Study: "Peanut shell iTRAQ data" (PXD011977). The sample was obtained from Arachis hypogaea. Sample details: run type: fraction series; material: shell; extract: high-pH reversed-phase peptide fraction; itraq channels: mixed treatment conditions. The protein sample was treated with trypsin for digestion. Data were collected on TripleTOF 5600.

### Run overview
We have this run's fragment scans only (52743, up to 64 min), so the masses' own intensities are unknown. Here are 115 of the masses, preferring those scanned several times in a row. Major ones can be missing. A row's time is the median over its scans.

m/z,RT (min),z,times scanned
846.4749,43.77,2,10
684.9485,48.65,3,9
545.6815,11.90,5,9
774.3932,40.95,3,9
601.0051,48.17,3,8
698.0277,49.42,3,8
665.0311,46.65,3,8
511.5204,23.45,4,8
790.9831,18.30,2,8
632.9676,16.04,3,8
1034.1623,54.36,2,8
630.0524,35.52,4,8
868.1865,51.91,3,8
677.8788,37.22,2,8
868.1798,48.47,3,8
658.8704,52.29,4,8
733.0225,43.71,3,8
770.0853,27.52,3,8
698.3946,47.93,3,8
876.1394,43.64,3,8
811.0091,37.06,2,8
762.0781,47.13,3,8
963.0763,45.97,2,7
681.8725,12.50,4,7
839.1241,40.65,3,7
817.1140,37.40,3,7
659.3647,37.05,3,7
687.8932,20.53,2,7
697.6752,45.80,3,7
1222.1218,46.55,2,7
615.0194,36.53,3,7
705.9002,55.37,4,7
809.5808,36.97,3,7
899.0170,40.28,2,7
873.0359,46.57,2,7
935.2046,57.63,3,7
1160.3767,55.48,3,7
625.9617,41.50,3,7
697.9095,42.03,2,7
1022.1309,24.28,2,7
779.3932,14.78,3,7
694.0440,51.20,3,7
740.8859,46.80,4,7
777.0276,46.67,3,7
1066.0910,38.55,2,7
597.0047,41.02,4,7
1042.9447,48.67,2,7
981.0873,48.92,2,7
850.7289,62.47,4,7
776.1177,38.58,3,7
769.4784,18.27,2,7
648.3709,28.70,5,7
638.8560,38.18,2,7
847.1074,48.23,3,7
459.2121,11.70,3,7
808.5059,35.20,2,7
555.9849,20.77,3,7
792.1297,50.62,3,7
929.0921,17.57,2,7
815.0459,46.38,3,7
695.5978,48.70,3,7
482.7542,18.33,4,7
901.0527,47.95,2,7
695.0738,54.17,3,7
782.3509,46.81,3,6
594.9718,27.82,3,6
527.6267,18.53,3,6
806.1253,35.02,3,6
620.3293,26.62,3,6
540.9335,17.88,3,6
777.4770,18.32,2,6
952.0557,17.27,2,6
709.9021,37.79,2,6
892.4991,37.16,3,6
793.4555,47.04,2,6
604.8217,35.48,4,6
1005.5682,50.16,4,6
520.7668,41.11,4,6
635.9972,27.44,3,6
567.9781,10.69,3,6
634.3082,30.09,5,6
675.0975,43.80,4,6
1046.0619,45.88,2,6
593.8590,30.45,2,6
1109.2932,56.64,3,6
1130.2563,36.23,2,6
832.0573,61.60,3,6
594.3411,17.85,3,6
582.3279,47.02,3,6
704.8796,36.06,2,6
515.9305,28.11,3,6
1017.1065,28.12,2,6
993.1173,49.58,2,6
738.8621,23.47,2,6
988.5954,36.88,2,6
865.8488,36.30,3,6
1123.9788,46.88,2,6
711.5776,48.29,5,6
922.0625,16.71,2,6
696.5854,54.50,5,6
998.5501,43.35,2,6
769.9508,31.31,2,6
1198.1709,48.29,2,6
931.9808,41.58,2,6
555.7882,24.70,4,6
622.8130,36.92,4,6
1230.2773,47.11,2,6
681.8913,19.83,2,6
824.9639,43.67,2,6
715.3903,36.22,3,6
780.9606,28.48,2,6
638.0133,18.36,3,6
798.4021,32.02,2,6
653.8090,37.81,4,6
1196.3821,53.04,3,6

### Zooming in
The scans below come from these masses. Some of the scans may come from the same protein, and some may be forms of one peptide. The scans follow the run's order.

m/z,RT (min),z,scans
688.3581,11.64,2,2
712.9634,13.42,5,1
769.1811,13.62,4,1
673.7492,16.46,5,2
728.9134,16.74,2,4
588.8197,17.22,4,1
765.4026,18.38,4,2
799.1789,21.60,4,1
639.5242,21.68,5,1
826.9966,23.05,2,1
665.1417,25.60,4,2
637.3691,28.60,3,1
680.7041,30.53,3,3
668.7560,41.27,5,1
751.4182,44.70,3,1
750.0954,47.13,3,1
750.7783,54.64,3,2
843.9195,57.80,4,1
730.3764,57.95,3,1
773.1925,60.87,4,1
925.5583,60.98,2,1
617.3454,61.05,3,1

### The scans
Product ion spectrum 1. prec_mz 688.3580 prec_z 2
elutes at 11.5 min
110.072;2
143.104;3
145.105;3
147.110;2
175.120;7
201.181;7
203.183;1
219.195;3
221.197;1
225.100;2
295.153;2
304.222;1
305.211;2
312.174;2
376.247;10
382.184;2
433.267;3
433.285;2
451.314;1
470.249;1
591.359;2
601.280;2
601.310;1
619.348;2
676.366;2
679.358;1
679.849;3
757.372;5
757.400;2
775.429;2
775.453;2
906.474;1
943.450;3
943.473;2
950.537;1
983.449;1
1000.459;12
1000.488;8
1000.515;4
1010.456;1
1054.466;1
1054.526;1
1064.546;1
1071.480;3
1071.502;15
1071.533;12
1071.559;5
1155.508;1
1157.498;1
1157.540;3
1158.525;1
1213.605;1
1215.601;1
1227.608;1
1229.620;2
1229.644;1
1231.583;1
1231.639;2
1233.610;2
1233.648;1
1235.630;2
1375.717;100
Proposed sequence: [iTRAQ8plex]-AGWGVMASHR
Probability: 0.99
Peak assignments: 175.12 = y1 | 312.17 = y2 | 470.25 = y4 | 601.28 = y5 | 757.37 = y7 | 943.45 = y8 | 1000.49 = y9 | 376.25 = b1 | 433.27 = b2 | 619.35 = b3 | 676.37 = b4 | 775.43 = b5 | 906.47 = b6 | 1064.55 = b8 | 601.31 = b9^2 | 295.15 = y2-NH3 | 382.18 = y3-NH3 | 983.45 = y9-NH3 | 591.36 = a3 | 679.36 = precursor-H2O^2 | 679.85 = precursor-NH3^2 | 1375.72 = precursor | 110.07 = Imm-H | 305.21 = tag ion

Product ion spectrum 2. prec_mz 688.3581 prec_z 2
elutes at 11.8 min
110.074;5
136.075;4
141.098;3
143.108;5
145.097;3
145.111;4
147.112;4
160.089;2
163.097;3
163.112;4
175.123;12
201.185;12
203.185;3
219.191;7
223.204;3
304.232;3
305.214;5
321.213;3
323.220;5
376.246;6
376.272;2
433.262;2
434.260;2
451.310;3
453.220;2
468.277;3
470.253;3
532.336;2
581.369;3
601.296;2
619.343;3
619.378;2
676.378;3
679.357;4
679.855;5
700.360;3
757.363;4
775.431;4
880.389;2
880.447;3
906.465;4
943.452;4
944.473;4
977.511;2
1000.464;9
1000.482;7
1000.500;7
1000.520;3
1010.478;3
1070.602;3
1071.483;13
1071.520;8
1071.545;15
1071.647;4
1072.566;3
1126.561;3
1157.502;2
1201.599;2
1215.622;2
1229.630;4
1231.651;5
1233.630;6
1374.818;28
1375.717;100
The same precursor as scan 1 and at about the same time. The peaks in common include that scan's b3, b4, b5, b6, y4, y7, y8 and y9.
Proposed sequence: [iTRAQ8plex]-AGWGVMASHR
Probability: 0.99
Peak assignments: 470.25 = y4 | 601.30 = y5 | 700.36 = y6 | 757.36 = y7 | 943.45 = y8 | 1000.48 = y9 | 376.25 = b1 | 433.26 = b2 | 619.34 = b3 | 676.38 = b4 | 775.43 = b5 | 906.47 = b6 | 977.51 = b7 | 1201.60 = b9 | 453.22 = y4-NH3 | 679.36 = precursor-H2O^2 | 679.86 = precursor-NH3^2 | 1375.72 = precursor | 110.07 = Imm-H

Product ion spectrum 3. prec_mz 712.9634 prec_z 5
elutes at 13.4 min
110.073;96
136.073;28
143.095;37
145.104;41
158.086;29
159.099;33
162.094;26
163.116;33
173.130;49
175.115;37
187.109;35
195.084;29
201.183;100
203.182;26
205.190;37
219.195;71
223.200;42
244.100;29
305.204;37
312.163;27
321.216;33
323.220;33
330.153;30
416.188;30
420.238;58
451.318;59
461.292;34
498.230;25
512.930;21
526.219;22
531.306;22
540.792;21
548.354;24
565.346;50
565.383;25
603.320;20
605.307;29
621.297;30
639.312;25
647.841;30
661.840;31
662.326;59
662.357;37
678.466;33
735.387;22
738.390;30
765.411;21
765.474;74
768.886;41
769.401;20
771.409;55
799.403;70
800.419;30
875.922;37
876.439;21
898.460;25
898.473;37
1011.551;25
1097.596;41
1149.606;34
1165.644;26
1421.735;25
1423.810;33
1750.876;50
Proposed sequence: [iTRAQ8plex]-DGQGHVLSSHVDVDTNTQAENTSVSINK[iTRAQ8plex]
Probability: 0.90
Peak assignments: 451.32 = y1 | 765.47 = y4 | 420.24 = b1 | 799.40 = b5 | 898.47 = b6 | 1011.55 = b7 | 661.84 = b10^2 | 1421.74 = b11 | 768.89 = b12^2 | 512.93 = b12^3 | 1750.88 = b14 | 875.92 = b14^2 | 540.79 = b8-H2O^2 | 771.41 = a5 | 110.07 = Imm-H

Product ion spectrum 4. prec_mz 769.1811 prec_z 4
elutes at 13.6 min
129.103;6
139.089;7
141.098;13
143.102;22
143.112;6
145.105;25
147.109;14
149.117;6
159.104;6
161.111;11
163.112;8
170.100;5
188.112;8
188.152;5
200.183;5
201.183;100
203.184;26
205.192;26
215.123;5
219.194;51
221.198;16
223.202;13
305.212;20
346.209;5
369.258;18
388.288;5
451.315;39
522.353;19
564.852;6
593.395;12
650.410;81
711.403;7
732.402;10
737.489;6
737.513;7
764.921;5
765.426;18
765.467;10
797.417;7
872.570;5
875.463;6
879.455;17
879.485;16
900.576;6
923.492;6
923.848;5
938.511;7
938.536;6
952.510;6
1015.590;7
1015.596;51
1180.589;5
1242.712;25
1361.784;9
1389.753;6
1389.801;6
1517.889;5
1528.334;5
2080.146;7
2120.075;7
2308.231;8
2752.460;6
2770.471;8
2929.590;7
Proposed sequence: [iTRAQ8plex]-K[iTRAQ8plex]YDLNFK[iTRAQ8plex]EENNN[Deamidated]GAAK[iTRAQ8plex] at M+1
Probability: 0.90
Peak assignments: 451.32 = y1 | 522.35 = y2 | 593.40 = y3 | 650.41 = y4 | 765.43 = y5 | 879.49 = y6 | 737.51 = b1 | 369.26 = b1^2 | 900.58 = b2 | 1015.60 = b3 | 564.85 = b4^2 | 1242.71 = b5 | 1389.80 = b6 | 2080.15 = b9 | 2308.23 = b11 | 872.57 = a2 | 305.21 = tag ion

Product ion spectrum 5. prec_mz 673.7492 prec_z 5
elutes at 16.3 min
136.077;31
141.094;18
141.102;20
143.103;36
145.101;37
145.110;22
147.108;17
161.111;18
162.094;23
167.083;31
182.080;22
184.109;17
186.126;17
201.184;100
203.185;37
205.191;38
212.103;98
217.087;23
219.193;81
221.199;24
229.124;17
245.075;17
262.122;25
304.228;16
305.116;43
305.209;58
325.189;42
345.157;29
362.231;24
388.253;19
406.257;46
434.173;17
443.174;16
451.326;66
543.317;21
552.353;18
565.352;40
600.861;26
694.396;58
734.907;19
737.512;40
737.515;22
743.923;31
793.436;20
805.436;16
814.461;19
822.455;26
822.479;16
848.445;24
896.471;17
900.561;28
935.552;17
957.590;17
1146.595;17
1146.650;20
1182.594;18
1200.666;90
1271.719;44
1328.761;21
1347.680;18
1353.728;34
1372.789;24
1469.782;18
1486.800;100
Proposed sequence: [iTRAQ8plex]-K[iTRAQ8plex]YGQDATNVGDEGGFAPNIQENK[iTRAQ8plex]
Probability: 0.99
Peak assignments: 451.33 = y1 | 565.35 = y2 | 694.40 = y3 | 822.46 = y4 | 935.55 = y5 | 1146.65 = y7 | 737.51 = b1 | 900.56 = b2 | 957.59 = b3 | 543.32 = b4^2 | 1200.67 = b5 | 1271.72 = b6 | 1372.79 = b7 | 1486.80 = b8 | 743.92 = b8^2 | 793.44 = b9^2 | 805.44 = y4-NH3 | 1469.78 = b8-NH3 | 734.91 = b8-H2O^2 | 136.08 = Imm-Y | 305.21 = tag ion

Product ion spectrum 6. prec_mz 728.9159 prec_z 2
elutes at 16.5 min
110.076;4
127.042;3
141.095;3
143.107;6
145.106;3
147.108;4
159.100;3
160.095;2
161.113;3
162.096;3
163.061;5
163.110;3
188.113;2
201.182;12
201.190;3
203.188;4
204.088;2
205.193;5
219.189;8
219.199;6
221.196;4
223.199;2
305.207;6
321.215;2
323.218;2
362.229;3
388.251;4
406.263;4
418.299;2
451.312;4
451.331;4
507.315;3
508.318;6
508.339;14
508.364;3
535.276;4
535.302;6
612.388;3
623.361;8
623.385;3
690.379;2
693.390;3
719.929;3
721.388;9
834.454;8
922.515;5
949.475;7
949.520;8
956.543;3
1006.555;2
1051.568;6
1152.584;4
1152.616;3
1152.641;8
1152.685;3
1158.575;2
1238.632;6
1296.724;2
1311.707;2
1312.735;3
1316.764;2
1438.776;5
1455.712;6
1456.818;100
Proposed sequence: [iTRAQ8plex]-TEWLDGK[iTRAQ8plex]
Probability: 0.99
Peak assignments: 451.31 = y1 | 508.34 = y2 | 623.36 = y3 | 922.52 = y5 | 1051.57 = y6 | 406.26 = b1 | 535.30 = b2 | 721.39 = b3 | 834.45 = b4 | 949.48 = b5 | 507.32 = a2 | 693.39 = a3 | 1456.82 = precursor

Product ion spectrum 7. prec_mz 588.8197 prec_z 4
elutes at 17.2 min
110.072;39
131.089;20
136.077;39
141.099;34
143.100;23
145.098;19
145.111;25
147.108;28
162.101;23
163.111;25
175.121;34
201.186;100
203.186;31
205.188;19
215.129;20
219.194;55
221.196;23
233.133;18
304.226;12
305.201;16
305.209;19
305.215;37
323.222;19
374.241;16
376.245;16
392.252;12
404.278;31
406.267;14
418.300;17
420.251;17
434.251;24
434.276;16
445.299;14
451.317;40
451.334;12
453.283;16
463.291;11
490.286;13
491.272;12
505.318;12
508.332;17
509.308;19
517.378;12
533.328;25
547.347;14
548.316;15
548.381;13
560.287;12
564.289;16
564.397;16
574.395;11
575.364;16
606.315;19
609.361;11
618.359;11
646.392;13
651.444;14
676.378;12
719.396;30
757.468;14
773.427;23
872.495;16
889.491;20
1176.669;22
Proposed sequence: unidentified

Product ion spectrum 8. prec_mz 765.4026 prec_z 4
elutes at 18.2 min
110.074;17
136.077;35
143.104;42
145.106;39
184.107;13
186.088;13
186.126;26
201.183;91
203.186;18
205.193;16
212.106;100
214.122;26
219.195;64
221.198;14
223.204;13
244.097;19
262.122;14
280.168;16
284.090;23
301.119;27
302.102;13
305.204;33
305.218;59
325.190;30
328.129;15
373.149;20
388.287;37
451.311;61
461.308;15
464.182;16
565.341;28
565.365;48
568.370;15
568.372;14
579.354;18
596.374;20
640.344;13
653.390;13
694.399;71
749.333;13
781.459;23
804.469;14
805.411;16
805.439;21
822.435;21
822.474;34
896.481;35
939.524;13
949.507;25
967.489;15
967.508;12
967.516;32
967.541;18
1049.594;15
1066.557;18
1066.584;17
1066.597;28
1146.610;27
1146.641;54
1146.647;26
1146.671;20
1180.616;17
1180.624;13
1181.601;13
Proposed sequence: K[iTRAQ8plex]YGQDAVNVGDEGGFAPNIQENK[iTRAQ8plex]
Probability: 0.99
Peak assignments: 451.31 = y1 | 565.37 = y2 | 694.40 = y3 | 822.47 = y4 | 1049.59 = y6 | 1146.64 = y7 | 596.37 = b2 | 653.39 = b3 | 781.46 = b4 | 896.48 = b5 | 967.52 = b6 | 1066.58 = b7 | 1180.62 = b8 | 640.34 = b9^2 | 805.44 = y4-NH3 | 579.35 = b2-NH3 | 949.51 = b6-H2O | 568.37 = a2 | 939.52 = a6 | 325.19 = int PNI | 136.08 = Imm-Y

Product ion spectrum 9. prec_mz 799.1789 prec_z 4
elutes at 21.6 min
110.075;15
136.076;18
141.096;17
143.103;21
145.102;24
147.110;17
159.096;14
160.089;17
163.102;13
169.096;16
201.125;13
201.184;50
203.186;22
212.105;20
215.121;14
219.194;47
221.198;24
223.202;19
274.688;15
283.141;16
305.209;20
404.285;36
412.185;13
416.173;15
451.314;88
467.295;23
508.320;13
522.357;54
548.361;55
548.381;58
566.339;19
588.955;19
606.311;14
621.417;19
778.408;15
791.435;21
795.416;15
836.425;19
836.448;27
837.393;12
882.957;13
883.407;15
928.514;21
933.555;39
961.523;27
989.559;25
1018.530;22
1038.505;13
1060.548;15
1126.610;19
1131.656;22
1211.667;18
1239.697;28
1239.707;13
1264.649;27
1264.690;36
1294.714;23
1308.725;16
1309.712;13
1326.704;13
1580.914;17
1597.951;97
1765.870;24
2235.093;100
Proposed sequence: [iTRAQ8plex]-DRNLWHLSHEGDILEDPANEPK[iTRAQ8plex]
Probability: 0.90
Peak assignments: 451.31 = y1 | 548.36 = y2 | 274.69 = y2^2 | 989.56 = b5 | 1126.61 = b6 | 1239.70 = b7 | 1326.70 = b8 | 882.96 = b12^2 | 588.96 = b12^3 | 1060.55 = b15^2 | 2235.09 = b16 | 1308.73 = b8-H2O | 1309.71 = b8-NH3 | 283.14 = int PAN | 305.21 = tag ion

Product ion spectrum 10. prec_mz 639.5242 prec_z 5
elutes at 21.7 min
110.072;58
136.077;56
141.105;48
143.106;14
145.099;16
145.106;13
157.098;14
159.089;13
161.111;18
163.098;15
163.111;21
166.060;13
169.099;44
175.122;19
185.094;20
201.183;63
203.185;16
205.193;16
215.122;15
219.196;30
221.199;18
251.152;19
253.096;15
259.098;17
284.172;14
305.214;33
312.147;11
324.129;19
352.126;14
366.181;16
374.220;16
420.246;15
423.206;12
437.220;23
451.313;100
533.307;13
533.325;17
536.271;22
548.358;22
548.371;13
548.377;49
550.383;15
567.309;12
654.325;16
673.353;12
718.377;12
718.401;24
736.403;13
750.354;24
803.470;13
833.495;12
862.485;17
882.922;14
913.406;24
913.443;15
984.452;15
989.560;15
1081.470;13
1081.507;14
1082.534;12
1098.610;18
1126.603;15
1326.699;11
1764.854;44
The same neutral mass as scan 9, in a different charge state and at about the same time. The peaks in common include that scan's b5, b6, b8, y1 and y2.
Proposed sequence: [iTRAQ8plex]-DRNLWHLSHEGDILEDPANEPK[iTRAQ8plex]
Probability: 0.90
Peak assignments: 451.31 = y1 | 548.37 = y2 | 862.49 = y5 | 420.25 = b1 | 803.47 = b4 | 989.56 = b5 | 1126.60 = b6 | 1326.70 = b8 | 1764.85 = b12 | 882.92 = b12^2 | 673.35 = b3-NH3 | 1098.61 = a6 | 324.13 = int HEG | 110.07 = Imm-H | 159.09 = Imm-W | 305.21 = tag ion

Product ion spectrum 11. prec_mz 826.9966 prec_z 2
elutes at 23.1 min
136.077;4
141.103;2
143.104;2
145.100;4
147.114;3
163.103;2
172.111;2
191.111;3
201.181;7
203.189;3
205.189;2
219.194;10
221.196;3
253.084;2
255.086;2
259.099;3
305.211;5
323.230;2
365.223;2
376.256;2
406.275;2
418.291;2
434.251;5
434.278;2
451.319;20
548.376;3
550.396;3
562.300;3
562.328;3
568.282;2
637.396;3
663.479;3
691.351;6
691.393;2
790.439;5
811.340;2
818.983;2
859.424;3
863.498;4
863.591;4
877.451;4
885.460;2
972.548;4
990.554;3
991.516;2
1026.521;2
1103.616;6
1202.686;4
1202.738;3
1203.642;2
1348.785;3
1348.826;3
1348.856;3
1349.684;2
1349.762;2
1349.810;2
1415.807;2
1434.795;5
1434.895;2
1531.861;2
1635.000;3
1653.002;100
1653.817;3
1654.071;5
Proposed sequence: [iTRAQ8plex]-EQEVSLLVK[iTRAQ8plex]
Probability: 0.99
Peak assignments: 451.32 = y1 | 550.40 = y2 | 663.48 = y3 | 863.59 = y5 | 434.25 = b1 | 691.35 = b3 | 790.44 = b4 | 877.45 = b5 | 990.55 = b6 | 1103.62 = b7 | 1202.69 = b8 | 1202.74 = y8-NH3 | 972.55 = b6-H2O | 1653.00 = precursor | 305.21 = tag ion

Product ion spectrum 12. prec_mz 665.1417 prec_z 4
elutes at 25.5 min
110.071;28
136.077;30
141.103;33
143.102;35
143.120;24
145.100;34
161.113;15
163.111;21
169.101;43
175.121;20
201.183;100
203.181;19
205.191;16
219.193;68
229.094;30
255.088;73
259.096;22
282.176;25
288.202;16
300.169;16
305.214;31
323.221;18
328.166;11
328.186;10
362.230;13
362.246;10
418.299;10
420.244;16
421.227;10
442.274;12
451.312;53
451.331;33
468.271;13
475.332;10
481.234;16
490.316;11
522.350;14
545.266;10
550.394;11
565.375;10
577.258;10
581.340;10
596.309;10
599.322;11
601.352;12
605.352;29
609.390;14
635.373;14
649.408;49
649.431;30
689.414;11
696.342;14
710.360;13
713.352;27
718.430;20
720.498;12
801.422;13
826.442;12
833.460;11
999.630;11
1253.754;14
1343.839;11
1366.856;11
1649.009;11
Proposed sequence: AVNNVNTIIAPALIGK[iTRAQ8plex]DPTK[iTRAQ8plex]
Probability: 0.70
Other contenders: another sequence or form [0.30]
Peak assignments: 451.31 = y1 | 649.41 = y3 | 1253.75 = y6 | 1366.86 = y7 | 713.35 = b7 | 826.44 = b8 | 481.23 = b5-NH3 | 696.34 = b7-NH3 | 143.12 = a2

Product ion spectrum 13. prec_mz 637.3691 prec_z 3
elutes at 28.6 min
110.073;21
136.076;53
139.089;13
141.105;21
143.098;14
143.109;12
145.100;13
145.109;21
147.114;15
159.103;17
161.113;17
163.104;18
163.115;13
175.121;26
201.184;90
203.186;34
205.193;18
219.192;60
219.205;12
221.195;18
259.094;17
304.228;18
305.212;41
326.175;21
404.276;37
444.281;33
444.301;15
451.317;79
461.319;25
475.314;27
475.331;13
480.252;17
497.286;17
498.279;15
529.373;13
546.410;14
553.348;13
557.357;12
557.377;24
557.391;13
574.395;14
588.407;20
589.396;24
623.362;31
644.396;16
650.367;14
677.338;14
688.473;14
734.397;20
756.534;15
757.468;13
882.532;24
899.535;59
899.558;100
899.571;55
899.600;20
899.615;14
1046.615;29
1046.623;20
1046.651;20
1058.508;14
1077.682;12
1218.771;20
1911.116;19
Proposed sequence: [iTRAQ8plex]-RIPLDFLQGDK[iTRAQ8plex]
Probability: 0.99
Peak assignments: 451.32 = y1 | 623.36 = y3 | 461.32 = b1 | 574.40 = b2 | 899.56 = b5 | 1046.62 = b6 | 644.40 = b8^2 | 734.40 = y4-NH3 | 497.29 = y6-H2O^2 | 557.38 = b2-NH3 | 882.53 = b5-NH3 | 305.21 = tag ion

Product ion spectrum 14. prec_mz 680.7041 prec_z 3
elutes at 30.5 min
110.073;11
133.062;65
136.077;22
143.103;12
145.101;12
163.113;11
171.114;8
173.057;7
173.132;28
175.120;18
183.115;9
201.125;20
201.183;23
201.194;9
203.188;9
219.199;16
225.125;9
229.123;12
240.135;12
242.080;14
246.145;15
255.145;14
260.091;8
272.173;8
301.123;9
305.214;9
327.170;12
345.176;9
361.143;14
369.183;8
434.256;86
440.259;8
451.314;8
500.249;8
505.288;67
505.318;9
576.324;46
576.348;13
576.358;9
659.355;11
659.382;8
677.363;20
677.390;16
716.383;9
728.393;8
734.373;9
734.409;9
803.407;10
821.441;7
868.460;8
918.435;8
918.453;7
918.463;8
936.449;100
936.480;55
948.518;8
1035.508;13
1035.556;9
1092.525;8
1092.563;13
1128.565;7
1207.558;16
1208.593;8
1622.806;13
Proposed sequence: [iTRAQ8plex]-INTYVNFRDEVLPR
Probability: 0.90
Peak assignments: 175.12 = y1 | 272.17 = y2 | 728.39 = y6 | 1622.81 = y13 | 255.15 = y2-NH3 | 1128.57 = y9-NH3 | 803.41 = y13-NH3^2 | 136.08 = Imm-Y | 305.21 = tag ion

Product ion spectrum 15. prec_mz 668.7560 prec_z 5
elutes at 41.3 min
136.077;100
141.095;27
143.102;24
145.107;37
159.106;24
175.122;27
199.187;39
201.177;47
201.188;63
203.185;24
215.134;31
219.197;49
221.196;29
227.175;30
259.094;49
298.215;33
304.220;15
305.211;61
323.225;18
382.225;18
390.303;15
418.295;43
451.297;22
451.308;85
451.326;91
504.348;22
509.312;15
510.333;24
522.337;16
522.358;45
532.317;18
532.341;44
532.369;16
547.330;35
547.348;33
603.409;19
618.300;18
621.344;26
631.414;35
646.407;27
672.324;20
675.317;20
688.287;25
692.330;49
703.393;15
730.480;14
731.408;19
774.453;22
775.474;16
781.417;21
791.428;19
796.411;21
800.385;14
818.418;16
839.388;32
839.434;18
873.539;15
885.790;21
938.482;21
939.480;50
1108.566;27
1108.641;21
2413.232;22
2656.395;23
Proposed sequence: [iTRAQ8plex]-LNVVAPWREWDITGREDAIEYAK[iTRAQ8plex]
Probability: 0.90
Peak assignments: 451.33 = y1 | 522.36 = y2 | 418.30 = b1 | 532.34 = b2 | 631.41 = b3 | 730.48 = b4 | 781.42 = b17^3 | 2413.23 = b18 | 885.79 = b20^3 | 390.30 = a1 | 504.35 = a2 | 603.41 = a3 | 136.08 = Imm-Y

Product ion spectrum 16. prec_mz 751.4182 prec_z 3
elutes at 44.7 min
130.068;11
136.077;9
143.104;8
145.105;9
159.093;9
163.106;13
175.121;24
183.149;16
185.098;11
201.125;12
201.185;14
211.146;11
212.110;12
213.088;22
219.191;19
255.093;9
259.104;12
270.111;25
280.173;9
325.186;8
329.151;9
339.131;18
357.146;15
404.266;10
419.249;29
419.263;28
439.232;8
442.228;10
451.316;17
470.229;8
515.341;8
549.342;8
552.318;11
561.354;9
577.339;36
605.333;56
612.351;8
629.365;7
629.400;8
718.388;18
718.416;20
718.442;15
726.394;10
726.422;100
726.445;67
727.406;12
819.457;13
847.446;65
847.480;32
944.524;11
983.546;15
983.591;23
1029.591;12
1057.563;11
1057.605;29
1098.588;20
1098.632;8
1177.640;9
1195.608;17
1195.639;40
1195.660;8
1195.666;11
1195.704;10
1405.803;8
Proposed sequence: [iTRAQ8plex]-NWLEPLPDGSLPNINIR
Probability: 0.99
Peak assignments: 175.12 = y1 | 629.37 = y5 | 726.42 = y6 | 983.55 = y9 | 1098.59 = y10 | 1195.64 = y11 | 1405.80 = y13 | 419.25 = b1 | 605.33 = b2 | 718.42 = b3 | 847.45 = b4 | 944.52 = b5 | 1057.61 = b6 | 612.35 = y5-NH3 | 1177.64 = y11-H2O | 577.34 = a2 | 213.09 = int PD | 325.19 = int LPN | 159.09 = Imm-W

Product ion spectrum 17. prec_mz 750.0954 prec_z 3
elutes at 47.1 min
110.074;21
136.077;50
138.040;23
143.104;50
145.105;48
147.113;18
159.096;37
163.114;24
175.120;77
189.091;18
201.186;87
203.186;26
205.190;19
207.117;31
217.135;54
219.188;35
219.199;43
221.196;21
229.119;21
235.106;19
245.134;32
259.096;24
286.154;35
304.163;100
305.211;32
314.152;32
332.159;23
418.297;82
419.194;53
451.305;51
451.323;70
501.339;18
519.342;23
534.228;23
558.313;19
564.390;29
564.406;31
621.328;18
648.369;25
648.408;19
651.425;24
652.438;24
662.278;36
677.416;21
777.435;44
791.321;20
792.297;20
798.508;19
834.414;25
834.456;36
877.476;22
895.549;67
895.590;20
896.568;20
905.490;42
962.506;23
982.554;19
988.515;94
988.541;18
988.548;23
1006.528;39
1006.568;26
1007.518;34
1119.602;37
Proposed sequence: [iTRAQ8plex]-ITEEGATLFSPFSLK[iTRAQ8plex]
Probability: 0.99
Peak assignments: 451.32 = y1 | 564.41 = y2 | 651.43 = y3 | 798.51 = y4 | 895.55 = y5 | 418.30 = b1 | 519.34 = b2 | 777.44 = b4 | 834.46 = b5 | 905.49 = b6 | 1006.53 = b7 | 1119.60 = b8 | 501.34 = b2-H2O | 988.52 = b7-H2O | 314.15 = int FSP-H2O | 332.16 = int FSP | 419.19 = int SPFS | 305.21 = tag ion

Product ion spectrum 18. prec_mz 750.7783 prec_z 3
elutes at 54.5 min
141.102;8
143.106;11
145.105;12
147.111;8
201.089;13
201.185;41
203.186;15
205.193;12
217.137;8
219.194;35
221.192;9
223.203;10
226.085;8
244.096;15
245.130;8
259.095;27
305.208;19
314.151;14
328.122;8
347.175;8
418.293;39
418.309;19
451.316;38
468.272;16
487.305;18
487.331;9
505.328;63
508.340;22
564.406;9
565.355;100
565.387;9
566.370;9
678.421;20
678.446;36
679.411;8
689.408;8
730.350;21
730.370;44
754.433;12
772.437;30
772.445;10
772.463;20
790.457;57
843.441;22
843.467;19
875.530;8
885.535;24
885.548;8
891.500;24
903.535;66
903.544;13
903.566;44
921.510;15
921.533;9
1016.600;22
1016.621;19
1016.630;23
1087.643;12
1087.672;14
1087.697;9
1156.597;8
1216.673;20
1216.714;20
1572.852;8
Proposed sequence: [iTRAQ8plex]-LSPSTLLAELNEIGGK[iTRAQ8plex]
Probability: 0.99
Peak assignments: 451.32 = y1 | 508.34 = y2 | 565.36 = y3 | 678.45 = y4 | 921.53 = y6 | 418.29 = b1 | 505.33 = b2 | 689.41 = b4 | 790.46 = b5 | 903.54 = b6 | 1016.63 = b7 | 1087.67 = b8 | 1216.71 = b9 | 1572.85 = b12 | 903.54 = y6-H2O | 1016.60 = y7-H2O | 1216.67 = y9-H2O | 772.45 = b5-H2O | 885.54 = b6-H2O | 201.09 = int AE

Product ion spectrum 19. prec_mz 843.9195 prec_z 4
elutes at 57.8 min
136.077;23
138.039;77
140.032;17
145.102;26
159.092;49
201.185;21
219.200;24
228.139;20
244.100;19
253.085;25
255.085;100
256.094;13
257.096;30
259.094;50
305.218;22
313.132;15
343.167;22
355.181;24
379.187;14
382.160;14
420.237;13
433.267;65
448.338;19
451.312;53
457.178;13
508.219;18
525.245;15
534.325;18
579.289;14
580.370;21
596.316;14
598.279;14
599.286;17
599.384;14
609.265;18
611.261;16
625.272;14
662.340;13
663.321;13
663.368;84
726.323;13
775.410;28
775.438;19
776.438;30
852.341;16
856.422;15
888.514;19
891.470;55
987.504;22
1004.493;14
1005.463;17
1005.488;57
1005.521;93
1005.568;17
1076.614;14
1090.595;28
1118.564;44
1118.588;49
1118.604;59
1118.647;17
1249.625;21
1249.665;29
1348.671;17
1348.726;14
Proposed sequence: [iTRAQ8plex]-QTEIDNLMVQQLDGTVNEWGWC[Carbamidomethyl]K[iTRAQ8plex]
Probability: 0.90
Peak assignments: 451.31 = y1 | 433.27 = b1 | 534.33 = b2 | 663.37 = b3 | 776.44 = b4 | 891.47 = b5 | 1005.52 = b6 | 1118.60 = b7 | 1249.63 = b8 | 1348.73 = b9 | 1004.49 = y14-NH3^2 | 987.50 = b6-H2O | 159.09 = Imm-W

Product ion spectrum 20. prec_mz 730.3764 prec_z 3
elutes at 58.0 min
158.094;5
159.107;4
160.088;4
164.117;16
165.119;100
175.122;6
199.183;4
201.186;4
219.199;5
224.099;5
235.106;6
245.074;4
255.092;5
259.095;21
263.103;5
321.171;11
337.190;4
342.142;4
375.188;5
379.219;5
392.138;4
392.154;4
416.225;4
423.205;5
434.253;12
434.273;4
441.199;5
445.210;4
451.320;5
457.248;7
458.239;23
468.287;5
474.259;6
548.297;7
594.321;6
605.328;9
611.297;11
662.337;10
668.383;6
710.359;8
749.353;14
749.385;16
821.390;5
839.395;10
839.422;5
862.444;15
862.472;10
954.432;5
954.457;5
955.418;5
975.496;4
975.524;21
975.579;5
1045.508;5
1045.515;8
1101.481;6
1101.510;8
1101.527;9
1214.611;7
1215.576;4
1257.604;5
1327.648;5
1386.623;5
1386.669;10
Proposed sequence: [iTRAQ8plex]-ENNSLLIFDEVMTGFR
Probability: 0.99
Peak assignments: 175.12 = y1 | 611.30 = y5 | 710.36 = y6 | 839.40 = y7 | 954.43 = y8 | 1101.51 = y9 | 1214.61 = y10 | 1327.65 = y11 | 434.25 = b1 | 548.30 = b2 | 662.34 = b3 | 749.39 = b4 | 862.44 = b5 | 975.52 = b6 | 158.09 = y1-NH3 | 821.39 = y7-H2O

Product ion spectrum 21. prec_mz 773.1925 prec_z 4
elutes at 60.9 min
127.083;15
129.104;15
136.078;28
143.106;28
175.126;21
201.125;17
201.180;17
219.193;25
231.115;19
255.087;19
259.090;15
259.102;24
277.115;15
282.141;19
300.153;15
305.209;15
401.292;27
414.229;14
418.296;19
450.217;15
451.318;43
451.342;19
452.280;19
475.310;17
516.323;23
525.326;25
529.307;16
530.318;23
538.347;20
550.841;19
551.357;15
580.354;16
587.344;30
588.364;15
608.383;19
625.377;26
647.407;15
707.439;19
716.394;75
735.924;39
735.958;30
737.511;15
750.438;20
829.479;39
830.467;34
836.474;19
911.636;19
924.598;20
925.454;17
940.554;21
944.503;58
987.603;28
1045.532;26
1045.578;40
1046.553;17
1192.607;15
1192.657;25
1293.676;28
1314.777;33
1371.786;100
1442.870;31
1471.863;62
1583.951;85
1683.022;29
Proposed sequence: [iTRAQ8plex]-K[iTRAQ8plex]YSLVDGVLVNTFTDLEADLIR
Probability: 0.99
Peak assignments: 401.29 = y3 | 516.32 = y4 | 587.34 = y5 | 716.39 = y6 | 829.48 = y7 | 944.50 = y8 | 1045.53 = y9 | 1192.61 = y10 | 1293.68 = y11 | 737.51 = b1 | 987.60 = b3 | 550.84 = b4^2 | 1314.78 = b6 | 1371.79 = b7 | 1583.95 = b9 | 1683.02 = b10 | 940.55 = b12-H2O^2 | 300.15 = int ADL | 136.08 = Imm-Y | 305.21 = tag ion

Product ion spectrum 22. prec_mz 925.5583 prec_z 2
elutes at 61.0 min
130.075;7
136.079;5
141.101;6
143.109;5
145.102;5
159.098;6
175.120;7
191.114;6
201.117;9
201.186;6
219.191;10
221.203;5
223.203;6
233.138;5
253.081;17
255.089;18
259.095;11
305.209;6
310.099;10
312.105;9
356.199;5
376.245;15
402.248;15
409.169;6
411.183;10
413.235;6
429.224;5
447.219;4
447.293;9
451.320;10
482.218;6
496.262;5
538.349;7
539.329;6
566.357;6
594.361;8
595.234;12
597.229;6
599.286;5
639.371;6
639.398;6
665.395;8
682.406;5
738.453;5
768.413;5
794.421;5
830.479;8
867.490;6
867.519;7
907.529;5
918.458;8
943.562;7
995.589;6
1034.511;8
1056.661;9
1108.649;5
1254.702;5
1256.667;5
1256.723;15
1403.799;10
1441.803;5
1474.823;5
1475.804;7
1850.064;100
Proposed sequence: [iTRAQ8plex]-AAFAEILSILDLNR
Probability: 0.99
Peak assignments: 175.12 = y1 | 402.25 = y3 | 830.48 = y7 | 943.56 = y8 | 1056.66 = y9 | 1256.72 = y11 | 1403.80 = y12 | 1474.82 = y13 | 376.25 = b1 | 447.29 = b2 | 594.36 = b3 | 665.40 = b4 | 794.42 = b5 | 907.53 = b6 | 566.36 = a3

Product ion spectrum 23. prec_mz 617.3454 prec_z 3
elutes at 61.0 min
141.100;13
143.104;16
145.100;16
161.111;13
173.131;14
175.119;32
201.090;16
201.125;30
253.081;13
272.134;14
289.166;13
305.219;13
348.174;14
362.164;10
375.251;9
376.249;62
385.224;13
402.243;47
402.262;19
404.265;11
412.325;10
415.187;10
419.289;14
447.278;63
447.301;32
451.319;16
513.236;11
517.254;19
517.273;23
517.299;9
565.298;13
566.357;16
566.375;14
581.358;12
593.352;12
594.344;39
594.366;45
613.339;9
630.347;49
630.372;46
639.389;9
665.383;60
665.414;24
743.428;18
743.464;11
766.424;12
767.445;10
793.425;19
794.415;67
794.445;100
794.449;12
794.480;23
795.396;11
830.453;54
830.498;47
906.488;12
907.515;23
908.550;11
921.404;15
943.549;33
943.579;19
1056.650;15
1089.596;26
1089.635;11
The same neutral mass as scan 22, in a different charge state and at about the same time. The peaks in common include that scan's b1, b3, b4, b6, y1, y3, y8 and y9.
Proposed sequence: [iTRAQ8plex]-AAFAEILSILDLNR
Probability: 0.99
Peak assignments: 175.12 = y1 | 289.17 = y2 | 402.24 = y3 | 517.27 = y4 | 630.35 = y5 | 743.43 = y6 | 943.55 = y8 | 1056.65 = y9 | 593.35 = y10^2 | 376.25 = b1 | 447.28 = b2 | 594.37 = b3 | 665.38 = b4 | 794.45 = b5 | 907.52 = b6 | 272.13 = y2-NH3 | 385.22 = y3-NH3 | 613.34 = y5-NH3 | 1089.64 = b8-H2O | 419.29 = a2 | 566.36 = a3

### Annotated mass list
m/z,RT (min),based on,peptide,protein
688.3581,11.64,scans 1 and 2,[iTRAQ8plex]-AGWGVMASHR,phosphopyruvate hydratase (A0A444YP26)
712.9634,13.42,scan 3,[iTRAQ8plex]-DGQGHVLSSHVDVDTNTQAENTSVSINK[iTRAQ8plex],"1,4-alpha-glucan-branching enzyme 1, chloroplastic/amyloplastic (A0A445CQC8)"
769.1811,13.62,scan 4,[iTRAQ8plex]-K[iTRAQ8plex]YDLNFK[iTRAQ8plex]EENNN[Deamidated]GAAK[iTRAQ8plex] at M+1,phosphopyruvate hydratase (A0A444YP26)
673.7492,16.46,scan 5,[iTRAQ8plex]-K[iTRAQ8plex]YGQDATNVGDEGGFAPNIQENK[iTRAQ8plex],a variant or close relative of phosphopyruvate hydratase (A0A444YP26)
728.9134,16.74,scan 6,[iTRAQ8plex]-TEWLDGK[iTRAQ8plex],Peptidyl-prolyl cis-trans isomerase (A0A444XS96)
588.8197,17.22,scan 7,unassigned,-
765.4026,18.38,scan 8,K[iTRAQ8plex]YGQDAVNVGDEGGFAPNIQENK[iTRAQ8plex],phosphopyruvate hydratase (A0A444YP26)
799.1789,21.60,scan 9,[iTRAQ8plex]-DRNLWHLSHEGDILEDPANEPK[iTRAQ8plex],argininosuccinate synthase (A0A444ZK96)
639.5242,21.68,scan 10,[iTRAQ8plex]-DRNLWHLSHEGDILEDPANEPK[iTRAQ8plex],argininosuccinate synthase (A0A444ZK96)
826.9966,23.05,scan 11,[iTRAQ8plex]-EQEVSLLVK[iTRAQ8plex],N-alpha-acetyltransferase (A0A444XCT0)
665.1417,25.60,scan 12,AVNNVNTIIAPALIGK[iTRAQ8plex]DPTK[iTRAQ8plex] (uncertain),"phosphopyruvate hydratase (A0A444YP26), if the peptide is right"
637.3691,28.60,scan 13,[iTRAQ8plex]-RIPLDFLQGDK[iTRAQ8plex],N-alpha-acetyltransferase (A0A444XCT0)
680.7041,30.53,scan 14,[iTRAQ8plex]-INTYVNFRDEVLPR,"1,4-alpha-glucan-branching enzyme 1, chloroplastic/amyloplastic (A0A445CQC8)"
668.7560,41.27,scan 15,[iTRAQ8plex]-LNVVAPWREWDITGREDAIEYAK[iTRAQ8plex],argininosuccinate synthase (A0A444ZK96)
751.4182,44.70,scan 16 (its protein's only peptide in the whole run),[iTRAQ8plex]-NWLEPLPDGSLPNINIR,TFIIS N-terminal domain-containing protein (A0A444Z4C8) (rests on one peptide)
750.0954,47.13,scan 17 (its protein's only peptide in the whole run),[iTRAQ8plex]-ITEEGATLFSPFSLK[iTRAQ8plex],Proteasome subunit beta (A0A445BJX1) (rests on one peptide)
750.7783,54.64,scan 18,[iTRAQ8plex]-LSPSTLLAELNEIGGK[iTRAQ8plex],argininosuccinate synthase (A0A444ZK96)
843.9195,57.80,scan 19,[iTRAQ8plex]-QTEIDNLMVQQLDGTVNEWGWC[Carbamidomethyl]K[iTRAQ8plex],phosphopyruvate hydratase (A0A444YP26)
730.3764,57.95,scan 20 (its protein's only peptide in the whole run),[iTRAQ8plex]-ENNSLLIFDEVMTGFR,"glutamate-1-semialdehyde 2,1-aminomutase (A0A445E3R9) (rests on one peptide)"
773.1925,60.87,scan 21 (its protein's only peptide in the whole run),[iTRAQ8plex]-K[iTRAQ8plex]YSLVDGVLVNTFTDLEADLIR,Glycosyltransferase (A0A445AD86) (rests on one peptide)
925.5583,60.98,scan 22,[iTRAQ8plex]-AAFAEILSILDLNR,N-alpha-acetyltransferase (A0A444XCT0)
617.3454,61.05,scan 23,[iTRAQ8plex]-AAFAEILSILDLNR,N-alpha-acetyltransferase (A0A444XCT0)

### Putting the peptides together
- Scans 1, 2, 4, 5, 8 and 19: 5 peptides of phosphopyruvate hydratase (Ahy_B06g082926, A0A444YP26) or of its close relatives. Scan 12 may belong here too.
- Scans 3 and 14: 2 peptides of 1,4-alpha-glucan-branching enzyme 1, chloroplastic/amyloplastic (Ahy_A06g028110, A0A445CQC8). These scans cover residues 119-146 and 351-364 of its 896 residues.
- Scans 9, 10, 15 and 18: 3 peptides of argininosuccinate synthase (Ahy_B04g071220, A0A444ZK96). These scans cover residues 225-247, 264-285 and 322-337 of its 486 residues.
- Scans 11, 13, 22 and 23: 3 peptides of N-alpha-acetyltransferase (Ahy_B09g094773, A0A444XCT0). These scans cover residues 227-235, 303-313 and 770-783 of its 901 residues.